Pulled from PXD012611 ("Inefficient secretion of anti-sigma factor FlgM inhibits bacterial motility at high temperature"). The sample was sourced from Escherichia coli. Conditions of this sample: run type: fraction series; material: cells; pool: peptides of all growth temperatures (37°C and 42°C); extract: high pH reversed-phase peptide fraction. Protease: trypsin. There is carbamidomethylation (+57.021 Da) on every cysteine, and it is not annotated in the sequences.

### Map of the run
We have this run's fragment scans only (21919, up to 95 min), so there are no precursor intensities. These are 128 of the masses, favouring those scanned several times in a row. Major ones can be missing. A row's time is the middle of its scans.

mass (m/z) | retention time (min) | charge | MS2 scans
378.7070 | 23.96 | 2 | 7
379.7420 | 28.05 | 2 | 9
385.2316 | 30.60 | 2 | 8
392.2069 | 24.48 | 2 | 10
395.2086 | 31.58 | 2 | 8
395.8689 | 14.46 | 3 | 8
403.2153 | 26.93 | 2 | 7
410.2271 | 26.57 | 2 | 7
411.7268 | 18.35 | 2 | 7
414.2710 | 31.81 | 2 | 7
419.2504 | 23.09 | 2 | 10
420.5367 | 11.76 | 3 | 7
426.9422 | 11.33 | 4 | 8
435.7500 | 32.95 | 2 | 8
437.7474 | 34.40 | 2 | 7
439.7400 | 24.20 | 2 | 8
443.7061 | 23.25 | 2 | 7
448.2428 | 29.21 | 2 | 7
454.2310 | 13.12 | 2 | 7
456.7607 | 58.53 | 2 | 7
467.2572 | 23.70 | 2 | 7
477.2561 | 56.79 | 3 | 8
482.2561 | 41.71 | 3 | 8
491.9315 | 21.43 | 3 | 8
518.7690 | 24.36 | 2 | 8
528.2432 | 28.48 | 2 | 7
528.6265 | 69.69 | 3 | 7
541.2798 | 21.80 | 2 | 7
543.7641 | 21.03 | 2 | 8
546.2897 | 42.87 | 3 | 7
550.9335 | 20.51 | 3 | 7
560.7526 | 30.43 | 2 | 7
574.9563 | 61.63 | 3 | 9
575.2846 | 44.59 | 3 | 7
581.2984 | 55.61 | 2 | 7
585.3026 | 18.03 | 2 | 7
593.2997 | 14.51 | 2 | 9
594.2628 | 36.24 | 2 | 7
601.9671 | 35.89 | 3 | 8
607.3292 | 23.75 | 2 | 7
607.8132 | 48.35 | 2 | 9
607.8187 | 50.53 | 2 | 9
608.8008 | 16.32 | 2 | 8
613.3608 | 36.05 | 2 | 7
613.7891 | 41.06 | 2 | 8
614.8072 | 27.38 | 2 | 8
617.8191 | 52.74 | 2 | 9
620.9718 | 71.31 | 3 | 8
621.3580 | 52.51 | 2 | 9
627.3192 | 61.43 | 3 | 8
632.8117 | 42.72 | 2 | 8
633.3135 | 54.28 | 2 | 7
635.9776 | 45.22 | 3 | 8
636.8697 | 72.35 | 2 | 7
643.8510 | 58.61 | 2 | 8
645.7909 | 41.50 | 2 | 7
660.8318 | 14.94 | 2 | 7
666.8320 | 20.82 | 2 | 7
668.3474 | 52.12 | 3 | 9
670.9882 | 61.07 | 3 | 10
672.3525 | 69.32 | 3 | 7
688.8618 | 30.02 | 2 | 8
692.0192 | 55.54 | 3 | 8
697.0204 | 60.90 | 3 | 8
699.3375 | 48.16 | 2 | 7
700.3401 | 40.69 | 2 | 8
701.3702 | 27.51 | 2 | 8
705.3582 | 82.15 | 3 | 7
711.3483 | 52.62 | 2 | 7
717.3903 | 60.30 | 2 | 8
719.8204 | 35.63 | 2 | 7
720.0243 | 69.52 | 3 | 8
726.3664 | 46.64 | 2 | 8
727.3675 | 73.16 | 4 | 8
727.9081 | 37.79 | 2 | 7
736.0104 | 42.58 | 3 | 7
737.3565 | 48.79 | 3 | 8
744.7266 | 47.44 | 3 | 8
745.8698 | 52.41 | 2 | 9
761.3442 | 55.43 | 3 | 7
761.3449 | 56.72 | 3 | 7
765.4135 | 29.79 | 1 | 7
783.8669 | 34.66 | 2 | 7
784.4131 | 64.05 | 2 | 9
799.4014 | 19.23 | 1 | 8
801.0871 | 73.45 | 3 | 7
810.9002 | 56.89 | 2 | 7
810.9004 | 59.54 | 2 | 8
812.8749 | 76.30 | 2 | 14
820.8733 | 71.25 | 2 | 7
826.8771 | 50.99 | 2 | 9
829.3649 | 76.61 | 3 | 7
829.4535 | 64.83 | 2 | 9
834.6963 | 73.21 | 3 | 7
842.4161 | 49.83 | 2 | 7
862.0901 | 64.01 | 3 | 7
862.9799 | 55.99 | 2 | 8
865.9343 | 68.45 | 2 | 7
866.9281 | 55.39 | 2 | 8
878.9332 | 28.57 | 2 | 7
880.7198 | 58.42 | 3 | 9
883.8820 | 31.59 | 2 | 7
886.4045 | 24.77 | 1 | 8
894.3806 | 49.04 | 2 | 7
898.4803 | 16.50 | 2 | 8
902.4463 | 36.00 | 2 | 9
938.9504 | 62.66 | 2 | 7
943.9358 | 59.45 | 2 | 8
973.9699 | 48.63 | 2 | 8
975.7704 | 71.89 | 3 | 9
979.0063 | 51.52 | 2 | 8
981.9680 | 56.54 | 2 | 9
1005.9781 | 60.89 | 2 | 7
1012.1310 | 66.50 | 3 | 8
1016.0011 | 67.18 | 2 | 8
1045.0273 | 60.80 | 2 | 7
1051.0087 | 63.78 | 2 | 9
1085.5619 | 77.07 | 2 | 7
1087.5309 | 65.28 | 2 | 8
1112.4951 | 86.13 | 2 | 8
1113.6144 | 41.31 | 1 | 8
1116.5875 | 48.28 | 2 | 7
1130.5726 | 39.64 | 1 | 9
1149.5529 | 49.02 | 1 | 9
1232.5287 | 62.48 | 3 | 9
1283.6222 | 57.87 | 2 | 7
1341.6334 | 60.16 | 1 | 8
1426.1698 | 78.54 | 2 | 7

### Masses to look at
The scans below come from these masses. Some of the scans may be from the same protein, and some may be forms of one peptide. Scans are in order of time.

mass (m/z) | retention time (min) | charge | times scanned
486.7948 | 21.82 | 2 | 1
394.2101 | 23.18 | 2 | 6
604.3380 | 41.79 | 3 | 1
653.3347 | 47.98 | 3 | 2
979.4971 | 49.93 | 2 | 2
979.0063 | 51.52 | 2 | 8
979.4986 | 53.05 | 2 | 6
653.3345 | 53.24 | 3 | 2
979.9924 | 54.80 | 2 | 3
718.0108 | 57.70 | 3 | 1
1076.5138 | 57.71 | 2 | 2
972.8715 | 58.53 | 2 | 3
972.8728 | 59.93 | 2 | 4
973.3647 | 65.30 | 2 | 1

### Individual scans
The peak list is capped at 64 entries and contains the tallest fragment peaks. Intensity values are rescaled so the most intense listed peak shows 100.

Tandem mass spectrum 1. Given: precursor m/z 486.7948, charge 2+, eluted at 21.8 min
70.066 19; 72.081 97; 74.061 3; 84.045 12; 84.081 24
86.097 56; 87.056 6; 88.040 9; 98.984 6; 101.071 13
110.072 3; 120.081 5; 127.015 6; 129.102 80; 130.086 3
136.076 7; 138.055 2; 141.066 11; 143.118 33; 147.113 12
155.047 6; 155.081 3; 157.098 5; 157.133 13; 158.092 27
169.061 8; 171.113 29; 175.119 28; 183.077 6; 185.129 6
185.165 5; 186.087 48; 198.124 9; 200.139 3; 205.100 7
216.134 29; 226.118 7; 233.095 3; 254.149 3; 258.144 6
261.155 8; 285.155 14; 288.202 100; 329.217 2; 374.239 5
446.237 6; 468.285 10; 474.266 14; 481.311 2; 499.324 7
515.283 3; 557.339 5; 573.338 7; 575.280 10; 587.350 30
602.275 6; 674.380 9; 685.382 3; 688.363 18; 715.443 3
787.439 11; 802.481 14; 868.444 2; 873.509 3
Candidate sequences:
1. VASKLADLR: 99%
Fragment matches: 175.119 = y1, 288.202 = y2, 474.266 = y4, 587.350 = y5, 715.443 = y6, 802.481 = y7, 873.509 = y8, 171.113 = b2, 258.144 = b3, 499.324 = b5, 685.382 = b7, 158.092 = y1-NH3, 481.311 = b5-H2O, 143.118 = a2, 157.133 = internal LA-CO, 185.129 = internal LA, 198.124 = internal SK-H2O, 216.134 = internal SK, 329.217 = internal SKL, 72.081 = Imm-V, 84.081 = Imm-K-NH3, 86.097 = Imm-L/I, 88.040 = Imm-D

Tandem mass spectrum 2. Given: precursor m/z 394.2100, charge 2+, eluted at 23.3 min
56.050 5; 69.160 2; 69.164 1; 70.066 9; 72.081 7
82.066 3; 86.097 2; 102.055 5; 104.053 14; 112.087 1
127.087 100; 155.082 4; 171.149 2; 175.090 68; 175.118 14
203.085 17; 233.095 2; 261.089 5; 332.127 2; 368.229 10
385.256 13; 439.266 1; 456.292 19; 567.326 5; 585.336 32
Candidate sequences:
1. AMEAPLR: 99%
Fragment matches: 175.118 = y1, 385.256 = y3, 456.292 = y4, 585.336 = y5, 203.085 = b2, 332.127 = b3, 368.229 = y3-NH3, 439.266 = y4-NH3, 567.326 = y5-H2O, 175.090 = a2, 233.095 = internal ME-CO, 261.089 = internal ME, 70.066 = Imm-P, 86.097 = Imm-L/I, 102.055 = Imm-E, 104.053 = Imm-M, 112.087 = Imm-R-NH3

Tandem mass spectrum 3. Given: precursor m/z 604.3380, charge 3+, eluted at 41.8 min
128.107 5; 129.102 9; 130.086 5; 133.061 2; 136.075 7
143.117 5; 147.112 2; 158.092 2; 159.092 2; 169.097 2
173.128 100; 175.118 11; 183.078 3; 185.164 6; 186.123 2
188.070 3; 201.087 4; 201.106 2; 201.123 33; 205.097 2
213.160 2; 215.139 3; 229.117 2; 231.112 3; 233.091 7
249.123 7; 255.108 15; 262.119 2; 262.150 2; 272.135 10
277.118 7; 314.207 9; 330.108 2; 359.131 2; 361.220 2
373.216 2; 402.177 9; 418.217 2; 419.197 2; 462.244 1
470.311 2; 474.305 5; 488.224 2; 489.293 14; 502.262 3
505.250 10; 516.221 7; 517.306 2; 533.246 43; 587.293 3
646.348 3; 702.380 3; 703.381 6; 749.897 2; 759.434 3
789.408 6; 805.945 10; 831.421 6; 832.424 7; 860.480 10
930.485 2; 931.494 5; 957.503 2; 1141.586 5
Candidate sequences:
1. SILVTRPSPAGEELVSR: 99%
Fragment matches: 175.118 = y1, 262.150 = y2, 361.220 = y3, 474.305 = y4, 789.408 = y7, 957.503 = y9, 1141.586 = y11, 805.945 = y15(2+), 201.123 = b2, 314.207 = b3, 158.092 = y1-NH3, 173.128 = a2, 169.097 = internal PA, 185.164 = internal LV-CO, 213.160 = internal LV, 470.311 = internal LVTR
Probable second peptide in the scan: EFVESLETPR [z=2] - 277.118 = b2, 373.216 = y3, 502.262 = y4, 702.380 = y6, 831.421 = y7, 930.485 = y8

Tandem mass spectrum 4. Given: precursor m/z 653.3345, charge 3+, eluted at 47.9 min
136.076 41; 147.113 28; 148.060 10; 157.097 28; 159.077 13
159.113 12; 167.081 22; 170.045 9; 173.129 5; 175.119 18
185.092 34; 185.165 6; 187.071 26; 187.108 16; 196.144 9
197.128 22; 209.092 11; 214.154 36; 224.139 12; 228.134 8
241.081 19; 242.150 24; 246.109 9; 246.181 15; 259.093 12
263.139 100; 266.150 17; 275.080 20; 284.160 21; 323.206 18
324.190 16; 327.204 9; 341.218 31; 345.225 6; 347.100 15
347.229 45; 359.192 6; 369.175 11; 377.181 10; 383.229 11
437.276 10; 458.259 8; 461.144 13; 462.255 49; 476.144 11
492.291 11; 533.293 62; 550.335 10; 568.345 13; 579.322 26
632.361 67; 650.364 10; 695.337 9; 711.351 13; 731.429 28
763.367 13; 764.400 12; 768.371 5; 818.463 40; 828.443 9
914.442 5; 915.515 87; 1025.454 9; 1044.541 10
Candidate sequences:
1. QIVLNCGEEPSVVAN(+0.98)TVK: 99%
Fragment matches: 147.113 = y1, 246.181 = y2, 347.229 = y3, 462.255 = y4, 533.293 = y5, 632.361 = y6, 731.429 = y7, 818.463 = y8, 915.515 = y9, 458.259 = y9(2+), 242.150 = b2, 341.218 = b3, 568.345 = b5, 914.442 = b8, 224.139 = b2-H2O, 323.206 = b3-H2O, 324.190 = b3-NH3, 437.276 = b4-NH3, 550.335 = b5-H2O, 711.351 = b6-NH3, 768.371 = b7-NH3, 214.154 = a2, 157.097 = internal PS-CO, 159.077 = internal GE-CO, 159.113 = internal SV-CO, 167.081 = internal PS-H2O, 185.092 = internal PS, 187.071 = internal GE, 187.108 = internal SV, 228.134 = internal LN, 241.081 = internal EE-H2O, 259.093 = internal EE, 266.150 = internal PSV-H2O, 275.080 = internal NC, 284.160 = internal PSV, 327.204 = internal VLN, 347.100 = internal CGE, 383.229 = internal PSVV, 461.144 = internal NCGE, 476.144 = internal CGEE

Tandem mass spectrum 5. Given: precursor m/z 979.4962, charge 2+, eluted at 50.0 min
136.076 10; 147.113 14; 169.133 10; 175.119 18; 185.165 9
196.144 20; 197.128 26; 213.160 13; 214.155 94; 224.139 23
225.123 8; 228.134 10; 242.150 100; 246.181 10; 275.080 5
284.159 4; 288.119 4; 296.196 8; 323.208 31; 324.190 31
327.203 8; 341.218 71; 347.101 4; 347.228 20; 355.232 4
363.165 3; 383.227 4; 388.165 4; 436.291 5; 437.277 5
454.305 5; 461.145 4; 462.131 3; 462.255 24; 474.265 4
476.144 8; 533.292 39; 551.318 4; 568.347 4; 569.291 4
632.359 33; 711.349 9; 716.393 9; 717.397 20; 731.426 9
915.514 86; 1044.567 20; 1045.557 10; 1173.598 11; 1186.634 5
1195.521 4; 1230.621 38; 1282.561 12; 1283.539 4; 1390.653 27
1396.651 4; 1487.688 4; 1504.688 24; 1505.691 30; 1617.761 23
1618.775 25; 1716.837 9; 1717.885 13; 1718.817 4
Same neutral mass as scan 4, in a different charge state, but 2 min later. The peaks in common include scan 4's y1, y2, y3, y4, y5, y6, y7 and y9.
Candidate sequences:
1. QIVLNCGEEPSVVAN(+0.98)TVK: 99%
Fragment matches: 147.113 = y1, 246.181 = y2, 347.228 = y3, 462.255 = y4, 533.292 = y5, 632.359 = y6, 731.426 = y7, 915.514 = y9, 1173.598 = y11, 1230.621 = y12, 1390.653 = y13, 1504.688 = y14, 1716.837 = y16, 242.150 = b2, 341.218 = b3, 454.305 = b4, 568.347 = b5, 224.139 = b2-H2O, 225.123 = b2-NH3, 323.208 = b3-H2O, 324.190 = b3-NH3, 436.291 = b4-H2O, 437.277 = b4-NH3, 551.318 = b5-NH3, 711.349 = b6-NH3, 214.155 = a2, 185.165 = internal IV-CO, 213.160 = internal IV, 228.134 = internal LN, 275.080 = internal NC, 284.159 = internal PSV, 288.119 = internal AN(+0.98)T, 327.203 = internal VLN, 347.101 = internal CGE, 383.227 = internal PSVV, 388.165 = internal LNC, 461.145 = internal NCGE, 476.144 = internal CGEE, 569.291 = internal PSVVAN(+0.98), 1505.691 = y14+i

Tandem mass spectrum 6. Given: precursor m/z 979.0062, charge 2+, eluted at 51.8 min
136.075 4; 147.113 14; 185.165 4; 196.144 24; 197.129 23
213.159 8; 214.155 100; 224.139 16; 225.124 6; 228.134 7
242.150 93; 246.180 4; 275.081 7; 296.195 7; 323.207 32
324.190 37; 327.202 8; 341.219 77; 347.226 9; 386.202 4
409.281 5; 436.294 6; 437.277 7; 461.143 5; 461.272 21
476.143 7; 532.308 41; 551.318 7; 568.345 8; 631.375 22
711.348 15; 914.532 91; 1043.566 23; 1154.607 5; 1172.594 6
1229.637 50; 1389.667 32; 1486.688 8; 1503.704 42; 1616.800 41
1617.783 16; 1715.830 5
Relative to scan 5, the neutral mass is about 0.98 Da lighter. Shared peaks include that scan's b2, b3, b5, y1, y2 and y3. Shifted by that mass: that scan's y4 to 461.272, y5 to 532.308, y6 to 631.375, y9 to 914.532, y12 to 1229.637.
Candidate sequences:
1. QIVLNCGEEPSVVANTVK: 99%
Fragment matches: 147.113 = y1, 246.180 = y2, 347.226 = y3, 461.272 = y4, 532.308 = y5, 631.375 = y6, 914.532 = y9, 1043.566 = y10, 1229.637 = y12, 1389.667 = y13, 1503.704 = y14, 1616.800 = y15, 242.150 = b2, 341.219 = b3, 568.345 = b5, 1154.607 = y11-H2O, 1486.688 = y14-NH3, 224.139 = b2-H2O, 225.124 = b2-NH3, 323.207 = b3-H2O, 324.190 = b3-NH3, 436.294 = b4-H2O, 437.277 = b4-NH3, 551.318 = b5-NH3, 711.348 = b6-NH3, 214.155 = a2, 185.165 = internal IV-CO, 213.159 = internal IV, 228.134 = internal LN, 275.081 = internal NC, 327.202 = internal VLN, 386.202 = internal VANT, 461.143 = internal NCGE, 476.143 = internal CGEE

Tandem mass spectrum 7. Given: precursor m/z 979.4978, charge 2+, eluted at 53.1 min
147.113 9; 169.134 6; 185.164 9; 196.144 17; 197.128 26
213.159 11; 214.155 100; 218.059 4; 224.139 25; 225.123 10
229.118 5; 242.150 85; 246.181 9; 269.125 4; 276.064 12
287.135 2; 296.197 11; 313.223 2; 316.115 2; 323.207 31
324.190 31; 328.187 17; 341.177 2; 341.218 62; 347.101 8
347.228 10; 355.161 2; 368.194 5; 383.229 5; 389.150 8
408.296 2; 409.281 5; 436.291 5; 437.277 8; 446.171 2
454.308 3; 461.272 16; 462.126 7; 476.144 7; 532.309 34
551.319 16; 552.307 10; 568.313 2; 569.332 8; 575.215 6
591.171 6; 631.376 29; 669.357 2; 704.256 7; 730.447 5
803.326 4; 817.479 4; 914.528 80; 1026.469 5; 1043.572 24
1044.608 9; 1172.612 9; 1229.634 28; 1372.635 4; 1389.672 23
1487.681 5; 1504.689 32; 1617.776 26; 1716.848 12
The same neutral mass as scan 4, in a different charge state, but 5 min later. A modification may sit on another residue here, which would move the fragments between the two sites. The peaks in common include that scan's b2, b3, y1, y2 and y3.
Candidate sequences:
1. QIVLN(+0.98)CGEEPSVVANTVK: 99%
Fragment matches: 147.113 = y1, 246.181 = y2, 347.228 = y3, 461.272 = y4, 532.309 = y5, 631.376 = y6, 730.447 = y7, 817.479 = y8, 914.528 = y9, 1043.572 = y10, 1172.612 = y11, 1229.634 = y12, 1389.672 = y13, 1504.689 = y14, 1617.776 = y15, 1716.848 = y16, 242.150 = b2, 341.218 = b3, 569.332 = b5, 1372.635 = y13-NH3, 224.139 = b2-H2O, 225.123 = b2-NH3, 323.207 = b3-H2O, 324.190 = b3-NH3, 436.291 = b4-H2O, 437.277 = b4-NH3, 551.319 = b5-H2O, 552.307 = b5-NH3, 214.155 = a2, 313.223 = a3, 185.164 = internal IV-CO, 213.159 = internal IV, 218.059 = internal CG, 229.118 = internal LN(+0.98), 269.125 = internal ANT-H2O, 276.064 = internal N(+0.98)C, 287.135 = internal ANT, 316.115 = internal GEE, 328.187 = internal VLN(+0.98), 347.101 = internal CGE, 383.229 = internal PSVV, 389.150 = internal LN(+0.98)C, 446.171 = internal LN(+0.98)CG, 462.126 = internal N(+0.98)CGE, 476.144 = internal CGEE, 568.313 = internal PSVVAN

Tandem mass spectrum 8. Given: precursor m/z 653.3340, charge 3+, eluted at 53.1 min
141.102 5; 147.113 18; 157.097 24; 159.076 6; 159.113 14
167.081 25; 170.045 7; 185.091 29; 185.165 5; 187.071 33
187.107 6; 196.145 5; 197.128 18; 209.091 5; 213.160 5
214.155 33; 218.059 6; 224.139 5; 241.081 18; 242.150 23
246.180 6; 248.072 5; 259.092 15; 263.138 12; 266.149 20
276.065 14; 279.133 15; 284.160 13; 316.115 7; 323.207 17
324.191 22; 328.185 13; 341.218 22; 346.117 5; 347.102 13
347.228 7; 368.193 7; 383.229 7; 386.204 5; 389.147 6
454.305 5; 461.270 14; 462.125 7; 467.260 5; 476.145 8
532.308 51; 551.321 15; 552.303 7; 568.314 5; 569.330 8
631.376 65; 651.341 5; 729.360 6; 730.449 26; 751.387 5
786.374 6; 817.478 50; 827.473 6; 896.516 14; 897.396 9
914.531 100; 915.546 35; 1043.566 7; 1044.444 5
The same neutral mass as scan 7, at another charge and at about the same time. The peaks in common include that scan's y3, y4, y5, y6, y7, y8, y9 and y10.
Candidate sequences:
1. QIVLN(+0.98)CGEEPSVVANTVK: 98%
Fragment matches: 147.113 = y1, 246.180 = y2, 347.228 = y3, 461.270 = y4, 532.308 = y5, 631.376 = y6, 730.449 = y7, 817.478 = y8, 914.531 = y9, 1043.566 = y10, 242.150 = b2, 341.218 = b3, 454.305 = b4, 569.330 = b5, 729.360 = b6, 786.374 = b7, 896.516 = y9-H2O, 224.139 = b2-H2O, 323.207 = b3-H2O, 324.191 = b3-NH3, 551.321 = b5-H2O, 552.303 = b5-NH3, 214.155 = a2, 157.097 = internal PS-CO, 159.076 = internal GE-CO, 159.113 = internal SV-CO, 167.081 = internal PS-H2O, 185.091 = internal PS, 185.165 = internal IV-CO, 187.071 = internal GE, 187.107 = internal SV, 213.160 = internal IV, 218.059 = internal CG, 241.081 = internal EE-H2O, 248.072 = internal N(+0.98)C-CO, 259.092 = internal EE, 266.149 = internal PSV-H2O, 276.065 = internal N(+0.98)C, 284.160 = internal PSV, 316.115 = internal GEE, 328.185 = internal VLN(+0.98), 347.102 = internal CGE, 383.229 = internal PSVV, 386.204 = internal VANT, 389.147 = internal LN(+0.98)C, 462.125 = internal N(+0.98)CGE, 476.145 = internal CGEE

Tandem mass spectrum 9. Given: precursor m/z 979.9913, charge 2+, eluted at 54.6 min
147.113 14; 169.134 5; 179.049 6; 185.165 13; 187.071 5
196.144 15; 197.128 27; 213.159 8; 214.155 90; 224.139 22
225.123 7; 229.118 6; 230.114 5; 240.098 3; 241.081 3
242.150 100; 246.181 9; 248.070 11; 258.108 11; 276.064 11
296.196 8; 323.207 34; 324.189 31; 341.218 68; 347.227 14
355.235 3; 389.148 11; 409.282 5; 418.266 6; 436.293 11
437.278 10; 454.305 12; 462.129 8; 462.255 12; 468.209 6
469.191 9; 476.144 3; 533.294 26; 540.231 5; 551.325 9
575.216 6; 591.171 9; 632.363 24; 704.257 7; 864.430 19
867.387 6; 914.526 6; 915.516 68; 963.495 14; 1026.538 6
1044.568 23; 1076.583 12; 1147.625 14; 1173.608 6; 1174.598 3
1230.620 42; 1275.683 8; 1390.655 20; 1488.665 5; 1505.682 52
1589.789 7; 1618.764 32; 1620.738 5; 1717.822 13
Against scan 4, the neutral mass is about 0.99 Da heavier. Shared peaks include that scan's b3, y1, y2, y3, y4, y5, y6 and y9.
Candidate sequences:
1. QIVLN(+0.98)CGEEPSVVAN(+0.98)TVK: 99%
Fragment matches: 147.113 = y1, 246.181 = y2, 347.227 = y3, 462.255 = y4, 533.294 = y5, 632.363 = y6, 915.516 = y9, 1044.568 = y10, 1173.608 = y11, 1230.620 = y12, 1390.655 = y13, 1505.682 = y14, 1618.764 = y15, 1717.822 = y16, 242.150 = b2, 341.218 = b3, 454.305 = b4, 1026.538 = y10-H2O, 1488.665 = y14-NH3, 224.139 = b2-H2O, 225.123 = b2-NH3, 323.207 = b3-H2O, 324.189 = b3-NH3, 436.293 = b4-H2O, 437.278 = b4-NH3, 551.325 = b5-H2O, 214.155 = a2, 185.165 = internal IV-CO, 187.071 = internal GE, 213.159 = internal IV, 229.118 = internal LN(+0.98), 248.070 = internal N(+0.98)C-CO, 276.064 = internal N(+0.98)C, 389.148 = internal LN(+0.98)C, 462.129 = internal N(+0.98)CGE, 476.144 = internal CGEE

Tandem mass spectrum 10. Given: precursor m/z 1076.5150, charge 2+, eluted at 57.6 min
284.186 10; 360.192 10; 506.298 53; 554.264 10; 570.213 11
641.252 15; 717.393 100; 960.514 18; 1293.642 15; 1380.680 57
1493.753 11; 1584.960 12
Candidate sequences:
1. AEGGTGDAISGFEGSVPNPYVK: 90%
Fragment matches: 506.298 = y4, 717.393 = y6, 960.514 = y9, 1293.642 = y12, 1380.680 = y13, 1493.753 = y14, 570.213 = b7-H2O, 641.252 = b8-H2O, 360.192 = internal PYV

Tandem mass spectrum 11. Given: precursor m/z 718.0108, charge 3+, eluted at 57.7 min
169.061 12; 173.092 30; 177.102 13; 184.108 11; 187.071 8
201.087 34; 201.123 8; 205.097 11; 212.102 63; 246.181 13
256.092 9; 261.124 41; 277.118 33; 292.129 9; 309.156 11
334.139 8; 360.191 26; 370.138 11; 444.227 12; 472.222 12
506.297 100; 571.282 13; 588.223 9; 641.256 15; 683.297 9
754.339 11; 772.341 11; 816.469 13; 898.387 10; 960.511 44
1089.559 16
Candidate sequences:
1. AEGGTGDAISGFEGSVPNPYVK: 90%
Fragment matches: 246.181 = y2, 506.297 = y4, 816.469 = y7, 960.511 = y9, 1089.559 = y10, 201.087 = b2, 588.223 = b7, 772.341 = b9, 641.256 = b8-H2O, 754.339 = b9-H2O, 898.387 = b11-H2O, 173.092 = a2, 169.061 = internal EG-H2O, 177.102 = internal GF-CO, 184.108 = internal PN-CO, 187.071 = internal EG, 201.123 = internal IS, 205.097 = internal GF, 212.102 = internal PN, 261.124 = internal PY, 277.118 = internal FE, 292.129 = internal SGF, 309.156 = internal PNP, 334.139 = internal GFE, 360.191 = internal PYV, 472.222 = internal PNPY

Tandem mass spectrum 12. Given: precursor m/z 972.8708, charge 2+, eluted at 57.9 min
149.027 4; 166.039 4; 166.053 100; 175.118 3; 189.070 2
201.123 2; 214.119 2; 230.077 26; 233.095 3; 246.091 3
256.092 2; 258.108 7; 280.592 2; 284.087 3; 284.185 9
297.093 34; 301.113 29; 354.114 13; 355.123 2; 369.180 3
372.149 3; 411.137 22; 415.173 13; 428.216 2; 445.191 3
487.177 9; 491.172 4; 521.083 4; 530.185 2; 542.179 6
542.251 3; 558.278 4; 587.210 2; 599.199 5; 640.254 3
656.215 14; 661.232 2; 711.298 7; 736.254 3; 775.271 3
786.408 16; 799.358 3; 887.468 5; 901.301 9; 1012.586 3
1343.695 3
Candidate sequences:
1. NDAADLGAAGGMGGMGGMGGMM(+15.99): 98%
Fragment matches: 166.053 = y1, 297.093 = y2, 354.114 = y3, 411.137 = y4, 542.179 = y5, 599.199 = y6, 656.215 = y7, 901.301 = y10, 230.077 = b2, 301.113 = b3, 372.149 = b4, 487.177 = b5, 799.358 = b9, 233.095 = y2-CH4SO, 284.087 = b3-NH3, 355.123 = b4-NH3, 640.254 = b7-NH3, 711.298 = b8-NH3, 189.070 = internal GM, 246.091 = internal GGM, 258.108 = internal DAA

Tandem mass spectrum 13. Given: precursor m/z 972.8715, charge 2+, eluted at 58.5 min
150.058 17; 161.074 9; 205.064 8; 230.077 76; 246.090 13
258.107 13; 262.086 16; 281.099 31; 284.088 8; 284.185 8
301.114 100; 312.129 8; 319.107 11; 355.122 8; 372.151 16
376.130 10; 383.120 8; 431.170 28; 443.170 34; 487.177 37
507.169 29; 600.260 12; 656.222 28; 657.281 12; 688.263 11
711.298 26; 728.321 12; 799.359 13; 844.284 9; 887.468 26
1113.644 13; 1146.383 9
Same precursor as scan 12. A modification may sit on another residue here, which would move the fragments between the two sites. Shared peaks include scan 12's b2, b3, b4, b5, b9 and y7.
Candidate sequences:
1. NDAADLGAAGGMGGMGGM(+15.99)GGMM: 85%
2. NDAADLGAAGGMGGM(+15.99)GGMGGMM: 5%
Localization is not certain.
Fragment matches under the best match: 150.058 = y1, 281.099 = y2, 656.222 = y7, 844.284 = y9, 1146.383 = y13, 230.077 = b2, 301.114 = b3, 372.151 = b4, 487.177 = b5, 600.260 = b6, 657.281 = b7, 728.321 = b8, 799.359 = b9, 284.088 = b3-NH3, 355.122 = b4-NH3, 711.298 = b8-NH3, 205.064 = internal GM(+15.99), 246.090 = internal GGM, 258.107 = internal DAA, 262.086 = internal GGM(+15.99), 319.107 = internal GGM(+15.99)G

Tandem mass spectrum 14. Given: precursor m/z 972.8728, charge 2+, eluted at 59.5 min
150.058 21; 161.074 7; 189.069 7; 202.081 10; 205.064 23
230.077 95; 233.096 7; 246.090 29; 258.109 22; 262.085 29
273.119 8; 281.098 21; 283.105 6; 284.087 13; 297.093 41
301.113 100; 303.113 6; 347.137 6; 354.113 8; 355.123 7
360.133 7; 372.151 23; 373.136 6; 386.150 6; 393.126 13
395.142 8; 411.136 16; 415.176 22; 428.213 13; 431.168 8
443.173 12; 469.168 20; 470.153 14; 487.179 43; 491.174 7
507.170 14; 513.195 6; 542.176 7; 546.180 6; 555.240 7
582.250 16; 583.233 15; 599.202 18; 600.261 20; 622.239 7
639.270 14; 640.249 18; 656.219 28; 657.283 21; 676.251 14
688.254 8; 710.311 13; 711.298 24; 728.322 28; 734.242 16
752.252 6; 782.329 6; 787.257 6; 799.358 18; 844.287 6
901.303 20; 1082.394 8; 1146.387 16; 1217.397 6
Same precursor as scan 13. A modification may sit on another residue here, which would move the fragments between the two sites. Recurring here: that scan's b5, b6, b7, b8, b9, y7, y9 and y13.
Candidate sequences:
1. NDAADLGAAGGMGGMGGMGGMM(+15.99): 75%
2. NDAADLGAAGGMGGMGGMGGM(+15.99)M: 20%
Localization is not certain.
Fragment matches under the best match: 297.093 = y2, 354.113 = y3, 411.136 = y4, 542.176 = y5, 599.202 = y6, 656.219 = y7, 787.257 = y8, 844.287 = y9, 901.303 = y10, 1146.387 = y13, 230.077 = b2, 301.113 = b3, 372.151 = b4, 487.179 = b5, 600.261 = b6, 657.283 = b7, 728.322 = b8, 799.358 = b9, 233.096 = y2-CH4SO, 347.137 = y4-CH4SO, 393.126 = y4-H2O, 1082.394 = y13-CH4SO, 283.105 = b3-H2O, 284.087 = b3-NH3, 355.123 = b4-NH3, 469.168 = b5-H2O, 470.153 = b5-NH3, 582.250 = b6-H2O, 583.233 = b6-NH3, 639.270 = b7-H2O, 710.311 = b8-H2O, 711.298 = b8-NH3, 782.329 = b9-NH3, 202.081 = a2, 273.119 = a3, 161.074 = internal GM-CO, 189.069 = internal GM, 246.090 = internal GGM, 258.109 = internal DAA, 303.113 = internal GGMG, 373.136 = internal DAAD

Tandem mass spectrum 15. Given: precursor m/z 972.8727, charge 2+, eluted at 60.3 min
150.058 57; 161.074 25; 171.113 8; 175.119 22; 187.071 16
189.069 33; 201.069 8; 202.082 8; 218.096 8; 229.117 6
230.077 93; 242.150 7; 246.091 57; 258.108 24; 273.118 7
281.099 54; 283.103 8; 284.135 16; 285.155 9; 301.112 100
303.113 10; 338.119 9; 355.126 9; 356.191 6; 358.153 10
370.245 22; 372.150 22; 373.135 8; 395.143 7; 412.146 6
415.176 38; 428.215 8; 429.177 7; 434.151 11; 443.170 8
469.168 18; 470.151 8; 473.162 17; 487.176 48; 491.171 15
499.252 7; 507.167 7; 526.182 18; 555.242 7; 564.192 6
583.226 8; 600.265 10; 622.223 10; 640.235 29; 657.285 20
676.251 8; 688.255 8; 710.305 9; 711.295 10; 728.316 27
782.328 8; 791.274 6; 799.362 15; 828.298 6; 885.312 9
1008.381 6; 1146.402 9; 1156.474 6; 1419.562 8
The same precursor as scan 13, but 2 min later. A modification may sit on another residue here, which would move the fragments between the two sites. The peaks in common include that scan's b5, b6, b7, b8, b9, y1, y2 and y13.
Candidate sequences:
1. NDAADLGAAGGM(+15.99)GGMGGMGGMM: 95%
Fragment matches: 150.058 = y1, 281.099 = y2, 338.119 = y3, 395.143 = y4, 526.182 = y5, 640.235 = y7, 828.298 = y9, 885.312 = y10, 1146.402 = y13, 230.077 = b2, 301.112 = b3, 372.150 = b4, 487.176 = b5, 600.265 = b6, 657.285 = b7, 728.316 = b8, 799.362 = b9, 1419.562 = b17, 283.103 = b3-H2O, 355.126 = b4-NH3, 469.168 = b5-H2O, 470.151 = b5-NH3, 583.226 = b6-NH3, 710.305 = b8-H2O, 711.295 = b8-NH3, 782.328 = b9-NH3, 1156.474 = b14-H2O, 202.082 = a2, 273.118 = a3, 161.074 = internal GM-CO, 171.113 = internal LG, 187.071 = internal DA, 189.069 = internal GM, 229.117 = internal DL, 242.150 = internal LGA, 246.091 = internal GGM, 258.108 = internal DAA, 303.113 = internal GGMG, 373.135 = internal DAAD

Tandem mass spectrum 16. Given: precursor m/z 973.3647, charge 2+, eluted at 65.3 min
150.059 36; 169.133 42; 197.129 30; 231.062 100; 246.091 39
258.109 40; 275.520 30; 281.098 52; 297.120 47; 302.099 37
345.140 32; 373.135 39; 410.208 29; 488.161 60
Candidate sequences:
1. N(+0.98)DAADLGAAGGMGGMGGM(+15.99)GGMM: 30%
2. N(+0.98)DAADLGAAGGMGGM(+15.99)GGMGGMM: 25%
3. N(+0.98)DAADLGAAGGM(+15.99)GGMGGMGGMM: 25%
Localization is not certain.
Fragment matches under the best match: 150.059 = y1, 281.098 = y2, 231.062 = b2, 302.099 = b3, 373.135 = b4, 488.161 = b5, 345.140 = a4, 246.091 = internal GGM, 258.109 = internal DAA

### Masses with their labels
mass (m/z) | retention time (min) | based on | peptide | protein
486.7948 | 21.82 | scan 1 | VASKLADLR | groEL
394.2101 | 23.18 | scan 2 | AMEAPLR | groEL
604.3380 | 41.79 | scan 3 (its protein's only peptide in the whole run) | SILVTRPSPAGEELVSR | hemD (rests on one peptide)
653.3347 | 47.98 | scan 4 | QIVLNCGEEPSVVAN(+0.98)TVK | groEL
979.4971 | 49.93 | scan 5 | QIVLNCGEEPSVVAN(+0.98)TVK | groEL
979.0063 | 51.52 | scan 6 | QIVLNCGEEPSVVANTVK | groEL
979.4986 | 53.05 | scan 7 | QIVLN(+0.98)CGEEPSVVANTVK | groEL
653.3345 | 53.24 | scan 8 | QIVLN(+0.98)CGEEPSVVANTVK | groEL
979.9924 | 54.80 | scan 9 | QIVLN(+0.98)CGEEPSVVAN(+0.98)TVK | groEL
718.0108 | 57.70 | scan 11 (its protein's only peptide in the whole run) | AEGGTGDAISGFEGSVPNPYVK | bglA (rests on one peptide)
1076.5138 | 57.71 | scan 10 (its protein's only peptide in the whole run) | AEGGTGDAISGFEGSVPNPYVK | bglA (rests on one peptide)
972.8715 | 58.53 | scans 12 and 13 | NDAADLGAAGGMGGMGGMGGMM(+15.99) | groEL
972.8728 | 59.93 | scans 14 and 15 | NDAADLGAAGGM(+15.99)GGMGGMGGMM | groEL
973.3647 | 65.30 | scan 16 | N(+0.98)DAADLGAAGGMGGMGGM(+15.99)GGMM (site uncertain) | groEL

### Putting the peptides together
- Scans 1, 2, 4, 5, 6, 7, 8, 9, 12, 13, 14, 15 and 16: 4 peptides of Chaperonin GroEL (groEL, P0A6F7). These scans cover residues 422-430, 446-470 and 527-548 of its 548 residues.